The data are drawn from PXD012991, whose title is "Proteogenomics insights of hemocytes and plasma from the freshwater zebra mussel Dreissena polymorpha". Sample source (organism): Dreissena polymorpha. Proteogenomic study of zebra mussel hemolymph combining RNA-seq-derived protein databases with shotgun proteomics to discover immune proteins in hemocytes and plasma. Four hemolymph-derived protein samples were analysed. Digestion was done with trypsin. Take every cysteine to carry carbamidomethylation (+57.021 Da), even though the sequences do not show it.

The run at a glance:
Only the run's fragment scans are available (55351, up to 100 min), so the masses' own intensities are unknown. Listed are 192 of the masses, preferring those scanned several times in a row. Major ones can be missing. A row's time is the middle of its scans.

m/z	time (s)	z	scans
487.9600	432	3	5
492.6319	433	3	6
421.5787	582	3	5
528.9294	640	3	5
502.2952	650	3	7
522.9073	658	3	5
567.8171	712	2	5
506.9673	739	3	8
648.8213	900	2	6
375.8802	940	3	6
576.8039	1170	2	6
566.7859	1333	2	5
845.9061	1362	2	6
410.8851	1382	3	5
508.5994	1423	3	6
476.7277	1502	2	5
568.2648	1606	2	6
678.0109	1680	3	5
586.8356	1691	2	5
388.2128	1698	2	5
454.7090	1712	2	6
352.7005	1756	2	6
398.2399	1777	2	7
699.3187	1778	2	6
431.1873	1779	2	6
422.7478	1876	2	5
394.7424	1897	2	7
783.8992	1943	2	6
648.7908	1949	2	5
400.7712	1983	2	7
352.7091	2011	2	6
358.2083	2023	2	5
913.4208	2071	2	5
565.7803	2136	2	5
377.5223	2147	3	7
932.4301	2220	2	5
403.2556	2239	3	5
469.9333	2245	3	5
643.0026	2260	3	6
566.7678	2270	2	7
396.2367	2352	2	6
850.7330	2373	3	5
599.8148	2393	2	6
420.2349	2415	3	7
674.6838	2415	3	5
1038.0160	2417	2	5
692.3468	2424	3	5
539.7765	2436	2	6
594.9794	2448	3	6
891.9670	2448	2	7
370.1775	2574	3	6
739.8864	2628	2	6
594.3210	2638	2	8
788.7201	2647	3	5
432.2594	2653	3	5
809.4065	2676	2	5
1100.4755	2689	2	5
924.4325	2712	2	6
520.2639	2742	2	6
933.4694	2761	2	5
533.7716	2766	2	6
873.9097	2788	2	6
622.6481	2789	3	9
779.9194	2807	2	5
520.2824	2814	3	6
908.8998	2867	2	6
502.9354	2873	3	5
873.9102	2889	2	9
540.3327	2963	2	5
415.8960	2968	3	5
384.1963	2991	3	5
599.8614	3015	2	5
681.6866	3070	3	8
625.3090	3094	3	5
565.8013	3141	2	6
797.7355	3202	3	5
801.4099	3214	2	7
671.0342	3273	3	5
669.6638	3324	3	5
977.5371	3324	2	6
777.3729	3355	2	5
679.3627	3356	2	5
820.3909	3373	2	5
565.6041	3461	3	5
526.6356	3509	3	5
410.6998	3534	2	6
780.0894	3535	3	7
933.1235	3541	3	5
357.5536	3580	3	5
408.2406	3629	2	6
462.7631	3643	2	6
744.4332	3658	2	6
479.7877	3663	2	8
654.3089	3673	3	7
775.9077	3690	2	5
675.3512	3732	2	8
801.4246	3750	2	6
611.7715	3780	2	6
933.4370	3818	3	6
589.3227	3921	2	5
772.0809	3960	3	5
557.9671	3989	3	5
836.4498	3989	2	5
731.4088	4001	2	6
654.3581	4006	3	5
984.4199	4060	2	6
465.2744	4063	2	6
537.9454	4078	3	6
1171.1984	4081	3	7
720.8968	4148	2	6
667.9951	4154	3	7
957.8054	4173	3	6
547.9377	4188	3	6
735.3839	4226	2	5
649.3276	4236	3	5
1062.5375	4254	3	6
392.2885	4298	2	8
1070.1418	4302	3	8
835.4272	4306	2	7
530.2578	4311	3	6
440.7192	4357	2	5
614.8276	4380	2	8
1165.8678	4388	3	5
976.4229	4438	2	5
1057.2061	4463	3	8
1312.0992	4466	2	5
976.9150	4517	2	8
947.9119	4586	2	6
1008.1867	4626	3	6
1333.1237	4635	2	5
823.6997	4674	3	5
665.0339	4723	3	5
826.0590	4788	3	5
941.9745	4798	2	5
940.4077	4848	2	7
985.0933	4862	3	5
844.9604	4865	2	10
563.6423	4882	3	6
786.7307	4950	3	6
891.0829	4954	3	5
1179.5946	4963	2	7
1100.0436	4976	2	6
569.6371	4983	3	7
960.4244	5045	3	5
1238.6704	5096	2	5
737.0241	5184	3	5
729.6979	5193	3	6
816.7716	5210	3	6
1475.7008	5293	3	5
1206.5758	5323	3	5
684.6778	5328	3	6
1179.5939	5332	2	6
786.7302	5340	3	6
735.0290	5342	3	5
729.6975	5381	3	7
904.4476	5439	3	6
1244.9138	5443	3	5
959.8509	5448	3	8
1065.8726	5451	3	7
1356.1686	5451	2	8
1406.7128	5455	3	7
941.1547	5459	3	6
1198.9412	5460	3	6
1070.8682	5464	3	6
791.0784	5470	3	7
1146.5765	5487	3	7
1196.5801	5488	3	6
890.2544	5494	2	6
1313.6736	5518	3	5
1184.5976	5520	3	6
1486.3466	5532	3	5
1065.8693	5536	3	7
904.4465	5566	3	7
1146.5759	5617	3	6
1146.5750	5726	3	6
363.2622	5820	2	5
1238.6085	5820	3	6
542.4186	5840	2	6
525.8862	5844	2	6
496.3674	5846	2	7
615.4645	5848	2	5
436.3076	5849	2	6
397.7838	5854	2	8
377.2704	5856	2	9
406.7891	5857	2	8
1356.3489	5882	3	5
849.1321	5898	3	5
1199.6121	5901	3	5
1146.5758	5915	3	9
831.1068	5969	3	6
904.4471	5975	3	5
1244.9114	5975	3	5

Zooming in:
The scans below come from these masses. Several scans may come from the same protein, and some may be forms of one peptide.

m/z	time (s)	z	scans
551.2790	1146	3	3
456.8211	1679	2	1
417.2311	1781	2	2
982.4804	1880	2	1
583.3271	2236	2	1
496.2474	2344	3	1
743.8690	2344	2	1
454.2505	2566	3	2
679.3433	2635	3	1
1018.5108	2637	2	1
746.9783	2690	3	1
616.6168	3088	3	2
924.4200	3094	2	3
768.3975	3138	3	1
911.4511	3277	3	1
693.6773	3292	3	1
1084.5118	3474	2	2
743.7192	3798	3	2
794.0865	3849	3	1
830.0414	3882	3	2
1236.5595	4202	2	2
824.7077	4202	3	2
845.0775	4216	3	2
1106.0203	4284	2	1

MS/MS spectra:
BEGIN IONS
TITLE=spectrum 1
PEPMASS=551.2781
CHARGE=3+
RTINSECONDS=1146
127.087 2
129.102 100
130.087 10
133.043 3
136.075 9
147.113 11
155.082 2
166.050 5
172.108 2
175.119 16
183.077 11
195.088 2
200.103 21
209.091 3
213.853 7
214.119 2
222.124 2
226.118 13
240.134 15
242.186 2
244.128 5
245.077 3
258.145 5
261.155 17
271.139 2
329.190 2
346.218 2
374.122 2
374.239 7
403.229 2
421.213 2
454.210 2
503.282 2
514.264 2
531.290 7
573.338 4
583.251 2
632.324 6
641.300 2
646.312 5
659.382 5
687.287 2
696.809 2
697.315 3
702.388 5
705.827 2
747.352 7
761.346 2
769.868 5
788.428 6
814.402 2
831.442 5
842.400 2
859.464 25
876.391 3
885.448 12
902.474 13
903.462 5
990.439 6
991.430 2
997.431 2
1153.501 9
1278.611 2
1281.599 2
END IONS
Identified fragments:
- 147.113: y1
- 261.155: y2
- 374.239: y3
- 503.282: y4
- 632.324: y5
- 747.352: y6
- 876.391: y7
- 990.439: y8
- 1153.501: y9
- 1281.599: y10
- 641.300: y10^2
- 705.827: y11^2
- 769.868: y12^2
- 242.186: b2
- 129.102: y1-H2O
- 130.087: y1-NH3
- 244.128: y2-NH3
- 697.315: y11-NH3^2
- 374.122: internal EDE
- 136.075: Imm-Y
Proposed peptide: IKEKYNEDEELNK - 0.99
From: Histidine kinase/HSP90-like ATPase domain-containing protein (DPMN_094843, A0A9D4L5F0)

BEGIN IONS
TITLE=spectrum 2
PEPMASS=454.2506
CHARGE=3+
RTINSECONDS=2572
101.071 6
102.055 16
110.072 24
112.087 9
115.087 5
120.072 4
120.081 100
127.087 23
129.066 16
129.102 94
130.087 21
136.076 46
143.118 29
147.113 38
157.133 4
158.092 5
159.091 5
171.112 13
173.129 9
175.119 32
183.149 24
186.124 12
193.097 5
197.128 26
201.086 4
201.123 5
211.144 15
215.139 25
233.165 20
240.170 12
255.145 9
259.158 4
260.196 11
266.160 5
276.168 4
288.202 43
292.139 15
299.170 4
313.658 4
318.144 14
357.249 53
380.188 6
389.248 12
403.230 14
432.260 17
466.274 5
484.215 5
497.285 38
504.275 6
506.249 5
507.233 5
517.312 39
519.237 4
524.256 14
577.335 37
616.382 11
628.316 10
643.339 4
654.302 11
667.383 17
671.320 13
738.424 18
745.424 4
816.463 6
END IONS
Identified fragments:
- 147.113: y1
- 260.196: y2
- 357.249: y3
- 577.335: y5
- 524.256: b4
- 671.320: b5
- 129.102: y1-H2O
- 130.087: y1-NH3
- 292.139: b2-NH3
- 506.249: b4-H2O
- 507.233: b4-NH3
- 654.302: b5-NH3
- 318.144: internal GYP
- 101.071: Imm-Q
- 110.072: Imm-H
- 120.081: Imm-F
- 136.076: Imm-Y
Proposed peptide: K[Carbamyl]HSQFIGYPIK - 0.85 or none of these - 0.15
From: Histidine kinase/HSP90-like ATPase domain-containing protein (DPMN_094843, A0A9D4L5F0)

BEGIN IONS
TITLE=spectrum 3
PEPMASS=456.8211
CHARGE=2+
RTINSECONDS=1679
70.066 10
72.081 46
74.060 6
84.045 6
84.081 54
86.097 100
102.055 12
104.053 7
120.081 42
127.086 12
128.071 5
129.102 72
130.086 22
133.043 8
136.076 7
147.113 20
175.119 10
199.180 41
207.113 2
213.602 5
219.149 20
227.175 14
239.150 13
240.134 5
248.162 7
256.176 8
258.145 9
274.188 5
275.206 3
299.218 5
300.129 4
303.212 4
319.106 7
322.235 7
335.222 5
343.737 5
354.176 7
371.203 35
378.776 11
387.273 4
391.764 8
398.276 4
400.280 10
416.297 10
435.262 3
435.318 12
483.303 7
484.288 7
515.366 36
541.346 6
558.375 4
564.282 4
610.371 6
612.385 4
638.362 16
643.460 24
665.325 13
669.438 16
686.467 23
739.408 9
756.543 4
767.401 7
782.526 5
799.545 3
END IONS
Identified fragments:
- 147.113: y1
- 303.212: y2
- 416.297: y3
- 515.366: y4
- 686.467: y5
- 343.737: y5^2
- 799.545: y6
- 400.280: y6^2
- 227.175: b2
- 398.276: b3
- 129.102: y1-H2O
- 130.086: y1-NH3
- 669.438: y5-NH3
- 335.222: y5-NH3^2
- 782.526: y6-NH3
- 391.764: y6-NH3^2
- 199.180: a2
- 72.081: Imm-V
- 84.081: Imm-K-NH3
- 86.097: Imm-L/I
Proposed peptide: ILK[Carbamyl]VIRK - 0.90
From: Histidine kinase/HSP90-like ATPase domain-containing protein (DPMN_094843, A0A9D4L5F0)

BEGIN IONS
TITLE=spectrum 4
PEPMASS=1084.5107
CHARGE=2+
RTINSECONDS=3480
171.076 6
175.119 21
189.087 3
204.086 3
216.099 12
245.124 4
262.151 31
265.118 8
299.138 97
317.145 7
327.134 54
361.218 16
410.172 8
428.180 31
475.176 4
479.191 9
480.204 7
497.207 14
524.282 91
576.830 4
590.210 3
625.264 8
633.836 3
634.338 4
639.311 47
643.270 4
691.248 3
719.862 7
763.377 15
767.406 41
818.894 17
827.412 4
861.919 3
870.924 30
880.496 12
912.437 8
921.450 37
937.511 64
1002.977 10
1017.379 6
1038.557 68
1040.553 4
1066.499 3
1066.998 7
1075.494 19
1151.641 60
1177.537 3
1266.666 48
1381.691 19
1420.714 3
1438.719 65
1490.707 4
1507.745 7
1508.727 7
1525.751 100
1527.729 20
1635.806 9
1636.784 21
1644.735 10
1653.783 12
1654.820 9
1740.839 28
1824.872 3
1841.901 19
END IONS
Identified fragments:
- 175.119: y1
- 262.151: y2
- 361.218: y3
- 524.282: y4
- 639.311: y5
- 767.406: y6
- 880.496: y7
- 937.511: y8
- 1038.557: y9
- 1151.641: y10
- 1266.666: y11
- 633.836: y11^2
- 1381.691: y12
- 1438.719: y13
- 719.862: y13^2
- 1525.751: y14
- 763.377: y14^2
- 827.412: y15^2
- 1740.839: y16
- 870.924: y16^2
- 1841.901: y17
- 921.450: y17^2
- 1002.977: y18^2
- 327.134: b2
- 428.180: b3
- 643.270: b5
- 1017.379: b9
- 1644.735: b15
- 245.124: y2-NH3
- 1420.714: y13-H2O
- 1507.745: y14-H2O
- 1508.727: y14-NH3
- 1635.806: y15-H2O
- 1636.784: y15-NH3
- 818.894: y15-NH3^2
- 861.919: y16-H2O^2
- 1824.872: y17-NH3
- 912.437: y17-H2O^2
- 410.172: b3-H2O
- 497.207: b4-H2O
- 625.264: b5-H2O
- 299.138: a2
- 1075.494: p-H2O^2
- 171.076: internal TS-H2O
- 189.087: internal TS
- 216.099: internal SQ
- 265.118: internal YT
- 317.145: internal TSQ
- 634.338: y11^2 M+1
Proposed peptide: YYTSQSGDDLTGLKDYVSR - 0.99
From: Histidine kinase/HSP90-like ATPase domain-containing protein (DPMN_094843, A0A9D4L5F0)

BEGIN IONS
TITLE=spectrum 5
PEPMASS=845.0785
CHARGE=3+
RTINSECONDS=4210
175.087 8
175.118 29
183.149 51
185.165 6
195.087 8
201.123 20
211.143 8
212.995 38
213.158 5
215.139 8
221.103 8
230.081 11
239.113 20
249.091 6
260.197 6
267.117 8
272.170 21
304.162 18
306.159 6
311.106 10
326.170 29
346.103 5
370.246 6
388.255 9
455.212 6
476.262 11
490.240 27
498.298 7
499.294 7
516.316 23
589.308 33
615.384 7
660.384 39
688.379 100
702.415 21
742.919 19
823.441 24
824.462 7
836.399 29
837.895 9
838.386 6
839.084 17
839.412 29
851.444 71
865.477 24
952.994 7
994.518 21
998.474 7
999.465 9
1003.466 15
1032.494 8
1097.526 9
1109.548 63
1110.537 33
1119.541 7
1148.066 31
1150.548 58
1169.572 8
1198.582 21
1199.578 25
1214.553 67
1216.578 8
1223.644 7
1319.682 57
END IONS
Identified fragments:
- 260.197: y2
- 388.255: y3
- 516.316: y4
- 615.384: y5
- 702.415: y6
- 865.477: y7
- 994.518: y8
- 1109.548: y9
- 1319.682: y11
- 490.240: b4
- 589.308: b5
- 688.379: b6
- 851.444: b7
- 998.474: b8
- 1214.553: b10
- 370.246: y3-H2O
- 1150.548: b10-CH4SO
- 660.384: a6
- 823.441: a7
- 839.084: p-H2O^3
- 839.412: p-NH3^3
- 183.149: internal PI-CO
- 211.143: internal PI
- 249.091: internal M[Oxidation]T
- 311.106: internal YM[Oxidation]
- 326.170: internal DPI
- 455.212: internal PIDE
Proposed peptide: RGFEVVYM[Oxidation]TDPIDEYSVQQLK - 0.99
From: Histidine kinase/HSP90-like ATPase domain-containing protein (DPMN_094843, A0A9D4L5F0)

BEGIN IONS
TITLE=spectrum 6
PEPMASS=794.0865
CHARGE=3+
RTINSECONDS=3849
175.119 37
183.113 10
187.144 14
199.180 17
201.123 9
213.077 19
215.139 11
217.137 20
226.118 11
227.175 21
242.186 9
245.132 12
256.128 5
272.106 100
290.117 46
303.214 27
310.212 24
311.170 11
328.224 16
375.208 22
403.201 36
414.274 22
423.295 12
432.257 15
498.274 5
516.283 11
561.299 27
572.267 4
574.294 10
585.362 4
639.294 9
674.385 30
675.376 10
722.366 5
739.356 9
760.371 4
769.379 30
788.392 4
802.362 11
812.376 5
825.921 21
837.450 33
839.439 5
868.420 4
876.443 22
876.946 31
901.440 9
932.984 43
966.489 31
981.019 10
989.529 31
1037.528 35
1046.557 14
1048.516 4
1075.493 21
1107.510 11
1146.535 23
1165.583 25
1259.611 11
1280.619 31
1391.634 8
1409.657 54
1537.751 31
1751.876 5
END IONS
Identified fragments:
- 175.119: y1
- 303.214: y2
- 432.257: y3
- 561.299: y4
- 674.385: y5
- 837.450: y6
- 966.489: y7
- 1037.528: y8
- 1165.583: y9
- 1280.619: y10
- 1409.657: y11
- 1537.751: y12
- 769.379: y12^2
- 825.921: y13^2
- 1751.876: y14
- 876.443: y14^2
- 932.984: y15^2
- 989.529: y16^2
- 290.117: b3
- 403.201: b4
- 516.283: b5
- 574.294: y9-H2O^2
- 1391.634: y11-H2O
- 760.371: y12-H2O^2
- 981.019: y16-NH3^2
- 272.106: b3-H2O
- 498.274: b5-H2O
- 375.208: a4
- 187.144: internal LT-CO
- 199.180: internal II-CO
- 215.139: internal LT
- 217.137: internal MI-CO
- 227.175: internal II
- 242.186: internal IK
- 245.132: internal MI
- 310.212: internal ILT-H2O
- 328.224: internal ILT
- 876.946: y14^2 M+1
Proposed peptide: GTMIILTIKEDQAEYLEEKR - 0.99
From: Histidine kinase/HSP90-like ATPase domain-containing protein (DPMN_094843, A0A9D4L5F0)

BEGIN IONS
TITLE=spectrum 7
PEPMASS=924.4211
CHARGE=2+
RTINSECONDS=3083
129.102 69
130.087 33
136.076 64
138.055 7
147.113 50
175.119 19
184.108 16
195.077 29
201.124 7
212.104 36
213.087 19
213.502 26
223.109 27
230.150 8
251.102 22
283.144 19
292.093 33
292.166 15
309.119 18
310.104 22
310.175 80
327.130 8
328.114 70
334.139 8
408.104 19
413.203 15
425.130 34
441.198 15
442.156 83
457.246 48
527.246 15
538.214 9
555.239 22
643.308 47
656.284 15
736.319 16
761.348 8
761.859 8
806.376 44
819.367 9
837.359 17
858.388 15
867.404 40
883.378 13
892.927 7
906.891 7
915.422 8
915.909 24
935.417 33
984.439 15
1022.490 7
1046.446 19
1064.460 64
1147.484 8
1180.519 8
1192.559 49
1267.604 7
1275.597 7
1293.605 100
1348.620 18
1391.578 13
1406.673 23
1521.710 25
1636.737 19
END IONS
Identified fragments:
- 147.113: y1
- 310.175: y2
- 457.246: y3
- 643.308: y5
- 806.376: y6
- 935.417: y7
- 1064.460: y8
- 1192.559: y9
- 1293.605: y10
- 1406.673: y11
- 1521.710: y12
- 761.348: y12^2
- 1636.737: y13
- 867.404: y14^2
- 212.104: b2
- 327.130: b3
- 442.156: b4
- 555.239: b5
- 656.284: b6
- 1391.578: b12
- 129.102: y1-H2O
- 130.087: y1-NH3
- 292.166: y2-H2O
- 1046.446: y8-H2O
- 1275.597: y10-H2O
- 858.388: y14-H2O^2
- 195.077: b2-NH3
- 309.119: b3-H2O
- 310.104: b3-NH3
- 425.130: b4-NH3
- 538.214: b5-NH3
- 184.108: a2
- 527.246: a5
- 915.422: p-H2O^2
- 915.909: p-NH3^2
- 213.087: internal PD
- 230.150: internal TK
- 328.114: internal PDD
- 334.139: internal GEF
- 441.198: internal PDDI
- 136.076: Imm-Y
Proposed peptide: NPDDITKEEYGEFYK - 0.99
From: Histidine kinase/HSP90-like ATPase domain-containing protein (DPMN_094843, A0A9D4L5F0)

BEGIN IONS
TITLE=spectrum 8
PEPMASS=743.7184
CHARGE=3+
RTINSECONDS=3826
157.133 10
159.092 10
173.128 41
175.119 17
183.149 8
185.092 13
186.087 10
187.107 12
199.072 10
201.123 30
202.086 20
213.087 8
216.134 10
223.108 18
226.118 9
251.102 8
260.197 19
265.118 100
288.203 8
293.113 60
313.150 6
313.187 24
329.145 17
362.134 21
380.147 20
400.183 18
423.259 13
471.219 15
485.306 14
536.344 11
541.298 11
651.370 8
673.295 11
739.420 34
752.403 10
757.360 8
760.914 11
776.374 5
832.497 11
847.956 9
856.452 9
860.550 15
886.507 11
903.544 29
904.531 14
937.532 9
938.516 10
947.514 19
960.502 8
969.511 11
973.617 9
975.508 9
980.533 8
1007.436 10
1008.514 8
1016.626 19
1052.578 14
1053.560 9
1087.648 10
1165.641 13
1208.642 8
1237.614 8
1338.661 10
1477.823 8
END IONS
Identified fragments:
- 260.197: y2
- 423.259: y3
- 536.344: y4
- 651.370: y5
- 937.532: y8
- 1165.641: y10
- 760.914: y13^2
- 293.113: b2
- 380.147: b3
- 752.403: y13-NH3^2
- 960.502: y17-NH3^2
- 362.134: b3-H2O
- 265.118: a2
- 471.219: internal DPSK[Carbamyl]
Proposed peptide: YESLTDPSK[Carbamyl]LDTGKDLYIK - 0.45 or none of these - 0.55
From: Histidine kinase/HSP90-like ATPase domain-containing protein (DPMN_094843, A0A9D4L5F0), if the peptide is right

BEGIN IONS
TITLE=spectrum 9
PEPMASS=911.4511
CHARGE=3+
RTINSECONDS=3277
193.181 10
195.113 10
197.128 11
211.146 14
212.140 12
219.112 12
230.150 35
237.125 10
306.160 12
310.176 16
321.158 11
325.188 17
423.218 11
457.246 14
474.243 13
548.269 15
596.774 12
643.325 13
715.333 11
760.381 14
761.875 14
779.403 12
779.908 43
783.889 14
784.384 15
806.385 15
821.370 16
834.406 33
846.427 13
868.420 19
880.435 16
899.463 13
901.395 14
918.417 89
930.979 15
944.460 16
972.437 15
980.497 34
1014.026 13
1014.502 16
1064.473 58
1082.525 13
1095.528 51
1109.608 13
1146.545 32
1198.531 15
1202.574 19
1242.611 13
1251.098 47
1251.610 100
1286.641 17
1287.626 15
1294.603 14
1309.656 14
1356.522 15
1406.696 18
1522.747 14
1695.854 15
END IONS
Identified fragments:
- 310.176: y2
- 457.246: y3
- 806.385: y6
- 1064.473: y8
- 596.774: y9^2
- 1406.696: y11
- 1202.574: y19^2
- 1251.098: y20^2
- 834.406: y20^3
- 230.150: b2
- 1242.611: y20-NH3^2
- 212.140: b2-H2O
- 1251.610: y20^2 M+1
Proposed peptide: TKPLWTRNPDDITKEEYGEFYK selected as M+2 - 0.85 or none of these - 0.15
From: Histidine kinase/HSP90-like ATPase domain-containing protein (DPMN_094843, A0A9D4L5F0)

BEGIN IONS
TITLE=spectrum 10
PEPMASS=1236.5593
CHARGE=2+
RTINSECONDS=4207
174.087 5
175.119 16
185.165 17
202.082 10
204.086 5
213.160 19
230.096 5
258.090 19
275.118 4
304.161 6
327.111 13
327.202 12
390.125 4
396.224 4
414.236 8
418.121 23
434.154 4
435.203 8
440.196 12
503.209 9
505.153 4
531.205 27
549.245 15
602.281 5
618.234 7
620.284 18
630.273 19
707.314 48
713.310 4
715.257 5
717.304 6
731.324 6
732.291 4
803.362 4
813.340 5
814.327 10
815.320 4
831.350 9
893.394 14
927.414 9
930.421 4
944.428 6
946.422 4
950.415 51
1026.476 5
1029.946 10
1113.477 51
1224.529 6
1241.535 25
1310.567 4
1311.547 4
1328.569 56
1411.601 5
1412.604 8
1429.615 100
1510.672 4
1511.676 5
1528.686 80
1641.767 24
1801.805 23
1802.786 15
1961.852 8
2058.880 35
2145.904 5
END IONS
Identified fragments:
- 175.119: y1
- 304.161: y2
- 435.203: y3
- 549.245: y4
- 620.284: y5
- 707.314: y6
- 893.394: y7
- 950.415: y8
- 1113.477: y9
- 1241.535: y10
- 1328.569: y11
- 1429.615: y12
- 1528.686: y13
- 1641.767: y14
- 1801.805: y15
- 2058.880: y17
- 1029.946: y17^2
- 2145.904: y18
- 213.160: b2
- 327.202: b3
- 414.236: b4
- 831.350: b7
- 944.428: b8
- 1310.567: y11-H2O
- 1311.547: y11-NH3
- 1411.601: y12-H2O
- 1510.672: y13-H2O
- 396.224: b4-H2O
- 813.340: b7-H2O
- 814.327: b7-NH3
- 927.414: b8-NH3
- 1026.476: b9-NH3
- 185.165: a2
- 174.087: internal NS-CO
- 202.082: internal NS
- 230.096: internal PC-CO
- 258.090: internal PC
- 418.121: internal PCC
- 434.154: internal CCI
- 505.153: internal SPCC
- 531.205: internal PCCI
- 630.273: internal PCCIV
- 731.324: internal PCCIVT
- 1412.604: y12-H2O M+1
- 1511.676: y13-H2O M+1
Proposed peptide: LVNSPCCIVTSQYGWSANMER - 0.99
From: Histidine kinase/HSP90-like ATPase domain-containing protein (DPMN_094843, A0A9D4L5F0)

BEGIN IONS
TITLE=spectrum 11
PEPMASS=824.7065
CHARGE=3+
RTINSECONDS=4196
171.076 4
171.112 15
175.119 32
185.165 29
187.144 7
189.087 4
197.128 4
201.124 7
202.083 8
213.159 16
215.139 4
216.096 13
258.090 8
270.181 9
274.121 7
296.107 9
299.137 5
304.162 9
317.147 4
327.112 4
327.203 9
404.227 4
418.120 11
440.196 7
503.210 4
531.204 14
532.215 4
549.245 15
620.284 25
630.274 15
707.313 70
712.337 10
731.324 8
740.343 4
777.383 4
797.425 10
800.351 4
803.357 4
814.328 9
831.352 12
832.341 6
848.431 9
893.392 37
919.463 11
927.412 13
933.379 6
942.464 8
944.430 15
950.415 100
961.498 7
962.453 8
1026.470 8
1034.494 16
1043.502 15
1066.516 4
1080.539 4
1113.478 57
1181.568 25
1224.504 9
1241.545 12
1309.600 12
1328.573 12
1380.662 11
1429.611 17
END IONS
Same neutral mass as scan 10, at another charge and at about the same time. Recurring here: that scan's y5, y6, y7, y8, y9, y10, y11 and y12.
Identified fragments:
- 175.119: y1
- 304.162: y2
- 549.245: y4
- 620.284: y5
- 707.313: y6
- 893.392: y7
- 950.415: y8
- 1113.478: y9
- 1241.545: y10
- 1328.573: y11
- 1429.611: y12
- 213.159: b2
- 327.203: b3
- 831.352: b7
- 944.430: b8
- 1043.502: b9
- 532.215: y4-NH3
- 933.379: y8-NH3
- 1224.504: y10-NH3
- 814.328: b7-NH3
- 927.412: b8-NH3
- 1026.470: b9-NH3
- 185.165: a2
- 803.357: a7
- 171.076: internal TS-H2O
- 189.087: internal TS
- 201.124: internal VT
- 202.083: internal NS
- 216.096: internal SQ
- 258.090: internal PC
- 274.121: internal CI
- 299.137: internal NSP
- 317.147: internal TSQ
- 418.120: internal PCC
- 531.204: internal PCCI
- 630.274: internal PCCIV
- 731.324: internal PCCIVT
Proposed peptide: LVNSPCCIVTSQYGWSANMER - 0.99
From: Histidine kinase/HSP90-like ATPase domain-containing protein (DPMN_094843, A0A9D4L5F0)

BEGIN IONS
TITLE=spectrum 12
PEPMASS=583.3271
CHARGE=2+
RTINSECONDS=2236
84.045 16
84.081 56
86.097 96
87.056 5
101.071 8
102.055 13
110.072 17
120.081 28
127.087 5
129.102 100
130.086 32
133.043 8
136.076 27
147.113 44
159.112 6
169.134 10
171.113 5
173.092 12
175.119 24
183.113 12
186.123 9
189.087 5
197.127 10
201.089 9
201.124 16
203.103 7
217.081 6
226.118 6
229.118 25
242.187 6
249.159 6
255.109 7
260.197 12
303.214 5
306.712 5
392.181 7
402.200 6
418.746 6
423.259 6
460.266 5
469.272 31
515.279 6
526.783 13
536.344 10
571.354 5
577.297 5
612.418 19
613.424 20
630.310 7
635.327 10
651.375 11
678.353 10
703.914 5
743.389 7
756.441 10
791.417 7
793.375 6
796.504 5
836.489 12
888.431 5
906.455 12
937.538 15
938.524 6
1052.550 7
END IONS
Identified fragments:
- 147.113: y1
- 260.197: y2
- 423.259: y3
- 536.344: y4
- 651.375: y5
- 836.489: y7
- 418.746: y7^2
- 937.538: y8
- 469.272: y8^2
- 1052.550: y9
- 526.783: y9^2
- 229.118: b2
- 515.279: b5
- 630.310: b6
- 743.389: b7
- 906.455: b8
- 129.102: y1-H2O
- 130.086: y1-NH3
- 242.187: y2-H2O
- 460.266: y8-H2O^2
- 201.124: a2
- 186.123: internal GK
- 189.087: internal DT-CO
- 217.081: internal DT
- 392.181: internal DLY
- 402.200: internal DTGK
- 84.081: Imm-K-NH3
- 86.097: Imm-L/I
- 136.076: Imm-Y
Proposed peptide: LDTGKDLYIK - 0.99
From: Histidine kinase/HSP90-like ATPase domain-containing protein (DPMN_094843, A0A9D4L5F0)

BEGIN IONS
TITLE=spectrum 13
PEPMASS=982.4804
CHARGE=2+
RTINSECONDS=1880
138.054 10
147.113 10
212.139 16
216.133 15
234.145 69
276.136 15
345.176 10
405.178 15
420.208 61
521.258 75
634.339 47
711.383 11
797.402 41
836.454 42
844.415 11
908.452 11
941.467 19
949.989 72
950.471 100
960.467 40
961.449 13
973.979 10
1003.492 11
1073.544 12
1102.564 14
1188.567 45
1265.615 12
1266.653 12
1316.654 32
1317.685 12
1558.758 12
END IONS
Identified fragments:
- 147.113: y1
- 234.145: y2
- 420.208: y4
- 521.258: y5
- 634.339: y6
- 797.402: y7
- 960.467: y8
- 1073.544: y9
- 1188.567: y10
- 1316.654: y11
- 1558.758: y13
- 844.415: y14^2
- 908.452: y15^2
- 276.136: b2
- 405.178: b3
- 1003.492: b8
- 216.133: y2-H2O
- 345.176: y3-H2O
- 212.139: b2-CH4SO
- 1265.615: b10-CH4SO
Proposed peptide: M[Oxidation]KENQKDIYYITGESK selected as M+1 - 0.99
From: Histidine kinase/HSP90-like ATPase domain-containing protein (DPMN_094843, A0A9D4L5F0)

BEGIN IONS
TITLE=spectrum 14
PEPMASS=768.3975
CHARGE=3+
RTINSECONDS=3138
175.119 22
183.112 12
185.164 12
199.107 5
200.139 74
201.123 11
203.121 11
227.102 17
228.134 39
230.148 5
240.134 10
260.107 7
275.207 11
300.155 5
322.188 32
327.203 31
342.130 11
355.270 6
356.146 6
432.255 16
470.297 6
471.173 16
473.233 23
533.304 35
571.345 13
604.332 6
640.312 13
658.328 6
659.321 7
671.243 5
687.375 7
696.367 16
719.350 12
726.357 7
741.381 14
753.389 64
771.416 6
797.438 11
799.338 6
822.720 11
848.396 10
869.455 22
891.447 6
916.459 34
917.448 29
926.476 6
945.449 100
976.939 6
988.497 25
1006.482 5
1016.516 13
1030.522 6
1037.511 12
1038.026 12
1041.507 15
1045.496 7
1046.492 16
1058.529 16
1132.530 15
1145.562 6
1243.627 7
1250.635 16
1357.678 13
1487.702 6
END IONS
Identified fragments:
- 275.207: y2
- 604.332: y5
- 719.350: y6
- 848.396: y7
- 945.449: y8
- 473.233: y8^2
- 1058.529: y9
- 1357.678: y12
- 1037.511: y18^2
- 228.134: b2
- 327.203: b3
- 1243.627: b11
- 1041.507: y9-NH3
- 797.438: b7-H2O
- 926.476: b8-H2O
- 200.139: a2
- 300.155: internal EGL
- 342.130: internal PED
- 471.173: internal PEDE
Proposed peptide: NLVCVTKEGLELPEDEAEKK selected as M+2 - 0.90
From: Histidine kinase/HSP90-like ATPase domain-containing protein (DPMN_094843, A0A9D4L5F0)

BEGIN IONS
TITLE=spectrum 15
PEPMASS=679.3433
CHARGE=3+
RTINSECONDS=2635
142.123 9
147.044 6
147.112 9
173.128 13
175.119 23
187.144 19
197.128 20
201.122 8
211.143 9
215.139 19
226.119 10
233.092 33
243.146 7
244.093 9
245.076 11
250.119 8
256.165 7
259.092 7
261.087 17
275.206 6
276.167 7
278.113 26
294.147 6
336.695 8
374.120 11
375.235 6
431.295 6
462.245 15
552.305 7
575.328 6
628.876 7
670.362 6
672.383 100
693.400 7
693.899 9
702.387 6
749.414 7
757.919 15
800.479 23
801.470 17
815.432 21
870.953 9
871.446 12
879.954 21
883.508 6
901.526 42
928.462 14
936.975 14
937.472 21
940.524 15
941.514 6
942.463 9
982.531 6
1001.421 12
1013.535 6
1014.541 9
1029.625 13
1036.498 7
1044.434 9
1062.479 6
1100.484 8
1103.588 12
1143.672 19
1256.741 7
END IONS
Identified fragments:
- 175.119: y1
- 276.167: y2
- 462.245: y3
- 575.328: y4
- 672.383: y5
- 336.695: y5^2
- 800.479: y6
- 901.526: y7
- 1029.625: y8
- 1143.672: y9
- 1256.741: y10
- 628.876: y10^2
- 693.400: y11^2
- 757.919: y12^2
- 815.432: y13^2
- 879.954: y14^2
- 936.975: y15^2
- 278.113: b2
- 883.508: y7-H2O
- 870.953: y14-H2O^2
- 871.446: y14-NH3^2
- 928.462: y15-NH3^2
- 261.087: b2-NH3
- 250.119: a2
- 211.143: internal PL
- 243.146: internal NK
- 244.093: internal NE
- 245.076: internal ED
- 259.092: internal EE
- 374.120: internal EDE
- 693.899: y11^2 M+1
- 937.472: y15^2 M+1
Proposed peptide: YNEDEELNKTKPLWTR - 0.99
From: Histidine kinase/HSP90-like ATPase domain-containing protein (DPMN_094843, A0A9D4L5F0)

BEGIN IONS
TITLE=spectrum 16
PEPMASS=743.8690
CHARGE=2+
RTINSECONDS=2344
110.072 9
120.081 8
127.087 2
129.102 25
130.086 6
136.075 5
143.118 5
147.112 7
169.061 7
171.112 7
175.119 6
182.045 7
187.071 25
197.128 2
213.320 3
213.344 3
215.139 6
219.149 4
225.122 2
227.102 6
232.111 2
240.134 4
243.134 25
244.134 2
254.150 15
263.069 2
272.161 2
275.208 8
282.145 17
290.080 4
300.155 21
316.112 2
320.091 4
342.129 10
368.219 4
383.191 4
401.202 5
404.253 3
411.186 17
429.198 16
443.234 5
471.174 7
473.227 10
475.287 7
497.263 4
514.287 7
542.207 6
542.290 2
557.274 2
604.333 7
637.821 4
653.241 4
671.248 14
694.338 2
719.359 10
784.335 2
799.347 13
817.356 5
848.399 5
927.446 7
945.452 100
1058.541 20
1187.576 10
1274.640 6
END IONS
Identified fragments:
- 147.112: y1
- 275.208: y2
- 404.253: y3
- 475.287: y4
- 604.333: y5
- 719.359: y6
- 848.399: y7
- 945.452: y8
- 473.227: y8^2
- 1058.541: y9
- 1187.576: y10
- 187.071: b2
- 300.155: b3
- 429.198: b4
- 129.102: y1-H2O
- 130.086: y1-NH3
- 927.446: y8-H2O
- 169.061: b2-H2O
- 282.145: b3-H2O
- 411.186: b4-H2O
- 272.161: a3
- 401.202: a4
- 143.118: internal GL-CO
- 171.112: internal GL
- 215.139: internal LE-CO
- 225.122: internal LE-H2O
- 227.102: internal PE
- 243.134: internal LE
- 316.112: internal DEA
- 342.129: internal PED
- 471.174: internal PEDE
- 542.207: internal PEDEA
- 671.248: internal PEDEAE
Proposed peptide: EGLELPEDEAEKK - 0.99
From: Histidine kinase/HSP90-like ATPase domain-containing protein (DPMN_094843, A0A9D4L5F0)

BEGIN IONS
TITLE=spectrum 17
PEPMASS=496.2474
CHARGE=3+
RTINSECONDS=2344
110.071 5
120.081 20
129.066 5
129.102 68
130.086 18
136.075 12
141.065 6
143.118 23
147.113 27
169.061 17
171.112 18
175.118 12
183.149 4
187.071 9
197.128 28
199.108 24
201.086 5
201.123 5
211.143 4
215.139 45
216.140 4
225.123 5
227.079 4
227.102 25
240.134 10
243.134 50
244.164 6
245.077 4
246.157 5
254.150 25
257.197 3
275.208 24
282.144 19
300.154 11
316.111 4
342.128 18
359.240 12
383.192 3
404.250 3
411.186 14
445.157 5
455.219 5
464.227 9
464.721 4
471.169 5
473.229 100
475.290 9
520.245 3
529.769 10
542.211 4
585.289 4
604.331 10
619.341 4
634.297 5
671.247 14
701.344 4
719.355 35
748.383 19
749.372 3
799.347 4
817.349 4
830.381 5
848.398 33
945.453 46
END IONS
Same neutral mass as scan 16, in a different charge state and at about the same time. The peaks in common include scan 16's y2, y3, y4, y5, y6, y7, y8 and y8^2.
Identified fragments:
- 147.113: y1
- 275.208: y2
- 404.250: y3
- 475.290: y4
- 604.331: y5
- 719.355: y6
- 848.398: y7
- 945.453: y8
- 473.229: y8^2
- 529.769: y9^2
- 187.071: b2
- 300.154: b3
- 129.102: y1-H2O
- 130.086: y1-NH3
- 257.197: y2-H2O
- 701.344: y6-H2O
- 830.381: y7-H2O
- 464.227: y8-H2O^2
- 464.721: y8-NH3^2
- 585.289: y10-H2O^2
- 169.061: b2-H2O
- 282.144: b3-H2O
- 411.186: b4-H2O
- 143.118: internal GL-CO
- 171.112: internal GL
- 183.149: internal LP-CO
- 199.108: internal PE-CO
- 201.086: internal EA
- 211.143: internal LP
- 215.139: internal LE-CO
- 225.123: internal LE-H2O
- 227.102: internal PE
- 243.134: internal LE
- 245.077: internal ED
- 316.111: internal DEA
- 342.128: internal PED
- 445.157: internal EDEA
- 471.169: internal PEDE
- 542.211: internal PEDEA
- 671.247: internal PEDEAE
Proposed peptide: EGLELPEDEAEKK - 0.99
From: Histidine kinase/HSP90-like ATPase domain-containing protein (DPMN_094843, A0A9D4L5F0)

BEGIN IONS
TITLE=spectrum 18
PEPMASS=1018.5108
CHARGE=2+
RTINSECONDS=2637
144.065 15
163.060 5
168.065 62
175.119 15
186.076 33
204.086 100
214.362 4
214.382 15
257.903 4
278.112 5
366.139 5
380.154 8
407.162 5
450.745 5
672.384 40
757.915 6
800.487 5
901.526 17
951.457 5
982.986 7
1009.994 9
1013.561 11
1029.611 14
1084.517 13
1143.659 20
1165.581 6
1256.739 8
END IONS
The same neutral mass as scan 15, in a different charge state and at about the same time. Shared peaks include scan 15's y1, y5, y6, y7, y8, y9, y10 and y12^2.
Identified fragments:
- 175.119: y1
- 672.384: y5
- 800.487: y6
- 901.526: y7
- 1029.611: y8
- 1143.659: y9
- 1256.739: y10
- 757.915: y12^2
- 278.112: b2
- 407.162: b3
- 1009.994: p-NH3^2
Proposed peptide: YNEDEELNKTKPLWTR - 0.99
From: Histidine kinase/HSP90-like ATPase domain-containing protein (DPMN_094843, A0A9D4L5F0)

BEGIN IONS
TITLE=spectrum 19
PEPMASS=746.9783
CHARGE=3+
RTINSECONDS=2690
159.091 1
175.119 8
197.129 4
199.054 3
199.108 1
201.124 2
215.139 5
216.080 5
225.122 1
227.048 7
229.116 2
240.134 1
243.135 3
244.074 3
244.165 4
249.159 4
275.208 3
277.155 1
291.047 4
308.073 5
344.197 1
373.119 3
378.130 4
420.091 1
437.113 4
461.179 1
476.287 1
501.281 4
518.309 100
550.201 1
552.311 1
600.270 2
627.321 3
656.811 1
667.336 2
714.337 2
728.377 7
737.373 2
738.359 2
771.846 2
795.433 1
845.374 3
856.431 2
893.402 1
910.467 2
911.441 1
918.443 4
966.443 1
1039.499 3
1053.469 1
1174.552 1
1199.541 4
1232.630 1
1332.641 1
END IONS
Identified fragments:
- 275.208: y2
- 552.311: y4
- 667.336: y5
- 795.433: y6
- 910.467: y7
- 1039.499: y8
- 1199.541: y9
- 600.270: y9^2
- 656.811: y10^2
- 714.337: y11^2
- 771.846: y12^2
- 845.374: y13^2
- 966.443: y15^2
- 308.073: b2
- 437.113: b3
- 550.201: b4
- 893.402: y14-NH3^2
- 244.074: b2-CH4SO
- 373.119: b3-CH4SO
Proposed peptide: CM[Oxidation]ELFDDICEDKDNYKK - 0.90
From: Histidine kinase/HSP90-like ATPase domain-containing protein (DPMN_094843, A0A9D4L5F0)

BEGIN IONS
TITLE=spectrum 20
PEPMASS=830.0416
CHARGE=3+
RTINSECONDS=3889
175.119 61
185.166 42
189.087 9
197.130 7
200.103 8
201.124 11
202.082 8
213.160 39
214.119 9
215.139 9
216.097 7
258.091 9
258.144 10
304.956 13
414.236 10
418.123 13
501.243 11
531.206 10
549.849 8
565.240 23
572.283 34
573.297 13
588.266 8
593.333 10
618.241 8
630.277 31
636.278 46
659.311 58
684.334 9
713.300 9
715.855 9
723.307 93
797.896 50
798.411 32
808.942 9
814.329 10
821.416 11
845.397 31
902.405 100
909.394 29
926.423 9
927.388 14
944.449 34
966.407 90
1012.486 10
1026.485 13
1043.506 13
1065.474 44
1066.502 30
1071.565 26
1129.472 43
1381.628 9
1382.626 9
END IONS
Relative to scan 10, this peptide measures about 16.00 Da heavier. The peaks in common include that scan's b2, b4, b8 and y1. Moved by the same mass: that scan's y4 to 565.240, y5 to 636.278, y6 to 723.307, y7 to 909.394, y8 to 966.407.
Identified fragments:
- 175.119: y1
- 565.240: y4
- 636.278: y5
- 723.307: y6
- 909.394: y7
- 966.407: y8
- 1129.472: y9
- 213.160: b2
- 414.236: b4
- 944.449: b8
- 1043.506: b9
- 501.243: y4-CH4SO
- 572.283: y5-CH4SO
- 659.311: y6-CH4SO
- 845.397: y7-CH4SO
- 1065.474: y9-CH4SO
- 814.329: b7-NH3
- 926.423: b8-H2O
- 1026.485: b9-NH3
- 185.166: a2
- 189.087: internal TS
- 201.124: internal VT
- 202.082: internal NS
- 214.119: internal VN
- 216.097: internal SQ
- 258.091: internal PC
- 418.123: internal PCC
- 531.206: internal PCCI
- 630.277: internal PCCIV
Proposed peptide: LVNSPCCIVTSQYGWSANM[Oxidation]ER - 0.99
From: Histidine kinase/HSP90-like ATPase domain-containing protein (DPMN_094843, A0A9D4L5F0)

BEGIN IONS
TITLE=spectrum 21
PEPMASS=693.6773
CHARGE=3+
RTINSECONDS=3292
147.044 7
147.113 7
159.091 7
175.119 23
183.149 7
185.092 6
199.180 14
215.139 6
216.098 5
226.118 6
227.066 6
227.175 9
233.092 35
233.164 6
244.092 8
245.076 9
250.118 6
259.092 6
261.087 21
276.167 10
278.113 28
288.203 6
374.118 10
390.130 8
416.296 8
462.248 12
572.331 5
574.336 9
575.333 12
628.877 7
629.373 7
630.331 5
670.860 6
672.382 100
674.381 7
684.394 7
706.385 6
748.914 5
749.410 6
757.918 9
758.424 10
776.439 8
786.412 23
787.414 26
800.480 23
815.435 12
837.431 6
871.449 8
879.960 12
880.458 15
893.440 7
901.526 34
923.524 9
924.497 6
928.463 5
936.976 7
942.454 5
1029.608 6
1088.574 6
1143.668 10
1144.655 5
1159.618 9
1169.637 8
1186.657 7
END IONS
Identified fragments: no assignments
Proposed peptide: none found

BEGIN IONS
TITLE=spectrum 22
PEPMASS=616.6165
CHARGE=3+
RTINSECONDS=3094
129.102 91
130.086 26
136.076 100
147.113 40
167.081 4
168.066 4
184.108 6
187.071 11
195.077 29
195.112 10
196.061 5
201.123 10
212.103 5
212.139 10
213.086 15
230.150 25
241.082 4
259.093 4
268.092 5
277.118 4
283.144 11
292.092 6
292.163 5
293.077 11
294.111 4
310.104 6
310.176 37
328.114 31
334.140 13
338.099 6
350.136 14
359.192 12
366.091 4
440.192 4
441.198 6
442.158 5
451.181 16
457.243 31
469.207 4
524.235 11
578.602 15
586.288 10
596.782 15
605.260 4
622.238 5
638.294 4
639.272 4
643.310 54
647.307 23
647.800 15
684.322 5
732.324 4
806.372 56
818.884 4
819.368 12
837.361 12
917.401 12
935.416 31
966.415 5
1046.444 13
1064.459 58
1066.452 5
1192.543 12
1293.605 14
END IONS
Same neutral mass as scan 7, in a different charge state and at about the same time. The peaks in common include scan 7's y1, y2, y3, y5, y6, y7, y8 and y10.
Identified fragments:
- 147.113: y1
- 310.176: y2
- 457.243: y3
- 586.288: y4
- 643.310: y5
- 806.372: y6
- 935.416: y7
- 1064.459: y8
- 596.782: y9^2
- 1293.605: y10
- 647.307: y10^2
- 578.602: y14^3
- 212.103: b2
- 442.158: b4
- 129.102: y1-H2O
- 130.086: y1-NH3
- 292.163: y2-H2O
- 917.401: y7-H2O
- 1046.444: y8-H2O
- 638.294: y10-H2O^2
- 195.077: b2-NH3
- 310.104: b3-NH3
- 184.108: a2
- 187.071: internal GE
- 212.139: internal TK-H2O
- 213.086: internal PD
- 230.150: internal TK
- 241.082: internal EE-H2O
- 259.093: internal EE
- 277.118: internal EF
- 328.114: internal PDD
- 334.140: internal GEF
- 350.136: internal EYG
- 359.192: internal TKE
- 441.198: internal PDDI
- 136.076: Imm-Y
Proposed peptide: NPDDITKEEYGEFYK - 0.99
From: Histidine kinase/HSP90-like ATPase domain-containing protein (DPMN_094843, A0A9D4L5F0)

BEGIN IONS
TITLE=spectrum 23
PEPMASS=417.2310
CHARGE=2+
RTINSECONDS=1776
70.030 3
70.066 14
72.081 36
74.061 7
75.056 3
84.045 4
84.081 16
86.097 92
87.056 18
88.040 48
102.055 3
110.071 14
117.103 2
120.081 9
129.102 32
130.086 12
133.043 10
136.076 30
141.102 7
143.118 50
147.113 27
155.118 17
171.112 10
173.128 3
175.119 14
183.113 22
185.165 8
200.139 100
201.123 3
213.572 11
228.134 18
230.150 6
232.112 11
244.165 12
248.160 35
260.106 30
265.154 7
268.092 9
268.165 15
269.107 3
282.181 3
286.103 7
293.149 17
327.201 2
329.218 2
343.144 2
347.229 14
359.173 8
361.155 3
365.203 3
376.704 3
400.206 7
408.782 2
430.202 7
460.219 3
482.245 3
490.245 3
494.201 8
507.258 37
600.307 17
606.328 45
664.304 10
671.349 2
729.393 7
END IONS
Identified fragments:
- 147.113: y1
- 248.160: y2
- 347.229: y3
- 507.258: y4
- 606.328: y5
- 228.134: b2
- 327.201: b3
- 129.102: y1-H2O
- 130.086: y1-NH3
- 230.150: y2-H2O
- 329.218: y3-H2O
- 87.056: a1
- 200.139: a2
- 173.128: internal VT-CO
- 183.113: internal VT-H2O
- 201.123: internal VT
- 232.112: internal VC-CO
- 260.106: internal VC
- 343.144: internal CVT-H2O
- 359.173: internal VCV
- 361.155: internal CVT
- 460.219: internal VCVT
- 72.081: Imm-V
- 74.061: Imm-T
- 84.081: Imm-K-NH3
- 86.097: Imm-L/I
- 133.043: Imm-C(cam)
Proposed peptide: NLVCVTK - 0.98
From: Histidine kinase/HSP90-like ATPase domain-containing protein (DPMN_094843, A0A9D4L5F0)

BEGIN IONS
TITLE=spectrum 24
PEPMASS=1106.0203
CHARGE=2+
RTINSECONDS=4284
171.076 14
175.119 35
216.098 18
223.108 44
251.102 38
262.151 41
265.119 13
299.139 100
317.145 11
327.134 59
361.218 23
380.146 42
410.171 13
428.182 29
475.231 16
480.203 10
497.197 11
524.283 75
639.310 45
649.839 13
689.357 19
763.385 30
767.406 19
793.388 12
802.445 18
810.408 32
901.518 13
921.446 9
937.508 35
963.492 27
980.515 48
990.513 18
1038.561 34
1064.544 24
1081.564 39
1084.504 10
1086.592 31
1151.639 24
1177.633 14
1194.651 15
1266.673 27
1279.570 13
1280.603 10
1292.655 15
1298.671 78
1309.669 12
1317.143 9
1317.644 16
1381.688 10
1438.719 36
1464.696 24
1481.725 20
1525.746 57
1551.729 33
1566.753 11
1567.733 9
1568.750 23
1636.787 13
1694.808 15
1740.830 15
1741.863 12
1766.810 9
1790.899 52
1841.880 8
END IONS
Identified fragments: no assignments
Proposed peptide: unidentified

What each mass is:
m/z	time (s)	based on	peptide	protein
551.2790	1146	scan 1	IKEKYNEDEELNK	Histidine kinase/HSP90-like ATPase domain-containing protein (A0A9D4L5F0)
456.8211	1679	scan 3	ILK[Carbamyl]VIRK	Histidine kinase/HSP90-like ATPase domain-containing protein (A0A9D4L5F0)
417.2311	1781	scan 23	NLVCVTK	Histidine kinase/HSP90-like ATPase domain-containing protein (A0A9D4L5F0)
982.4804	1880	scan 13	M[Oxidation]KENQKDIYYITGESK selected as M+1	Histidine kinase/HSP90-like ATPase domain-containing protein (A0A9D4L5F0)
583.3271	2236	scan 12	LDTGKDLYIK	Histidine kinase/HSP90-like ATPase domain-containing protein (A0A9D4L5F0)
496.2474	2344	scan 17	EGLELPEDEAEKK	Histidine kinase/HSP90-like ATPase domain-containing protein (A0A9D4L5F0)
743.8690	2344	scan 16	EGLELPEDEAEKK	Histidine kinase/HSP90-like ATPase domain-containing protein (A0A9D4L5F0)
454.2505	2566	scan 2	K[Carbamyl]HSQFIGYPIK	Histidine kinase/HSP90-like ATPase domain-containing protein (A0A9D4L5F0)
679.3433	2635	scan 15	YNEDEELNKTKPLWTR	Histidine kinase/HSP90-like ATPase domain-containing protein (A0A9D4L5F0)
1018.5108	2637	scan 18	YNEDEELNKTKPLWTR	Histidine kinase/HSP90-like ATPase domain-containing protein (A0A9D4L5F0)
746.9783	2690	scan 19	CM[Oxidation]ELFDDICEDKDNYKK	Histidine kinase/HSP90-like ATPase domain-containing protein (A0A9D4L5F0)
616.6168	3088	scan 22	NPDDITKEEYGEFYK	Histidine kinase/HSP90-like ATPase domain-containing protein (A0A9D4L5F0)
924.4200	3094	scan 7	NPDDITKEEYGEFYK	Histidine kinase/HSP90-like ATPase domain-containing protein (A0A9D4L5F0)
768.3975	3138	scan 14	NLVCVTKEGLELPEDEAEKK selected as M+2	Histidine kinase/HSP90-like ATPase domain-containing protein (A0A9D4L5F0)
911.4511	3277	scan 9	TKPLWTRNPDDITKEEYGEFYK selected as M+2	Histidine kinase/HSP90-like ATPase domain-containing protein (A0A9D4L5F0)
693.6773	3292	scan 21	unknown	-
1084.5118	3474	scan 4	YYTSQSGDDLTGLKDYVSR	Histidine kinase/HSP90-like ATPase domain-containing protein (A0A9D4L5F0)
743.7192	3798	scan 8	YESLTDPSK[Carbamyl]LDTGKDLYIK (only a guess)	Histidine kinase/HSP90-like ATPase domain-containing protein (A0A9D4L5F0), if the peptide is right
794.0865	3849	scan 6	GTMIILTIKEDQAEYLEEKR	Histidine kinase/HSP90-like ATPase domain-containing protein (A0A9D4L5F0)
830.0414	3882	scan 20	LVNSPCCIVTSQYGWSANM[Oxidation]ER	Histidine kinase/HSP90-like ATPase domain-containing protein (A0A9D4L5F0)
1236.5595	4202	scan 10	LVNSPCCIVTSQYGWSANMER	Histidine kinase/HSP90-like ATPase domain-containing protein (A0A9D4L5F0)
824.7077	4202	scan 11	LVNSPCCIVTSQYGWSANMER	Histidine kinase/HSP90-like ATPase domain-containing protein (A0A9D4L5F0)
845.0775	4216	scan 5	RGFEVVYM[Oxidation]TDPIDEYSVQQLK	Histidine kinase/HSP90-like ATPase domain-containing protein (A0A9D4L5F0)
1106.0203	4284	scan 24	unknown	-

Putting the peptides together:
- Scans 1, 2, 3, 4, 5, 6, 7, 9, 10, 11, 12, 13, 14, 15, 16, 17, 18, 19, 20, 22 and 23: 16 peptides of Histidine kinase/HSP90-like ATPase domain-containing protein (DPMN_094843, A0A9D4L5F0). These scans cover residues 64-73, 177-196, 203-213, 270-304, 398-404, 410-426, 455-489, 504-524, 530-549 and 582-602 of its 724 residues. Scan 8 may belong here too.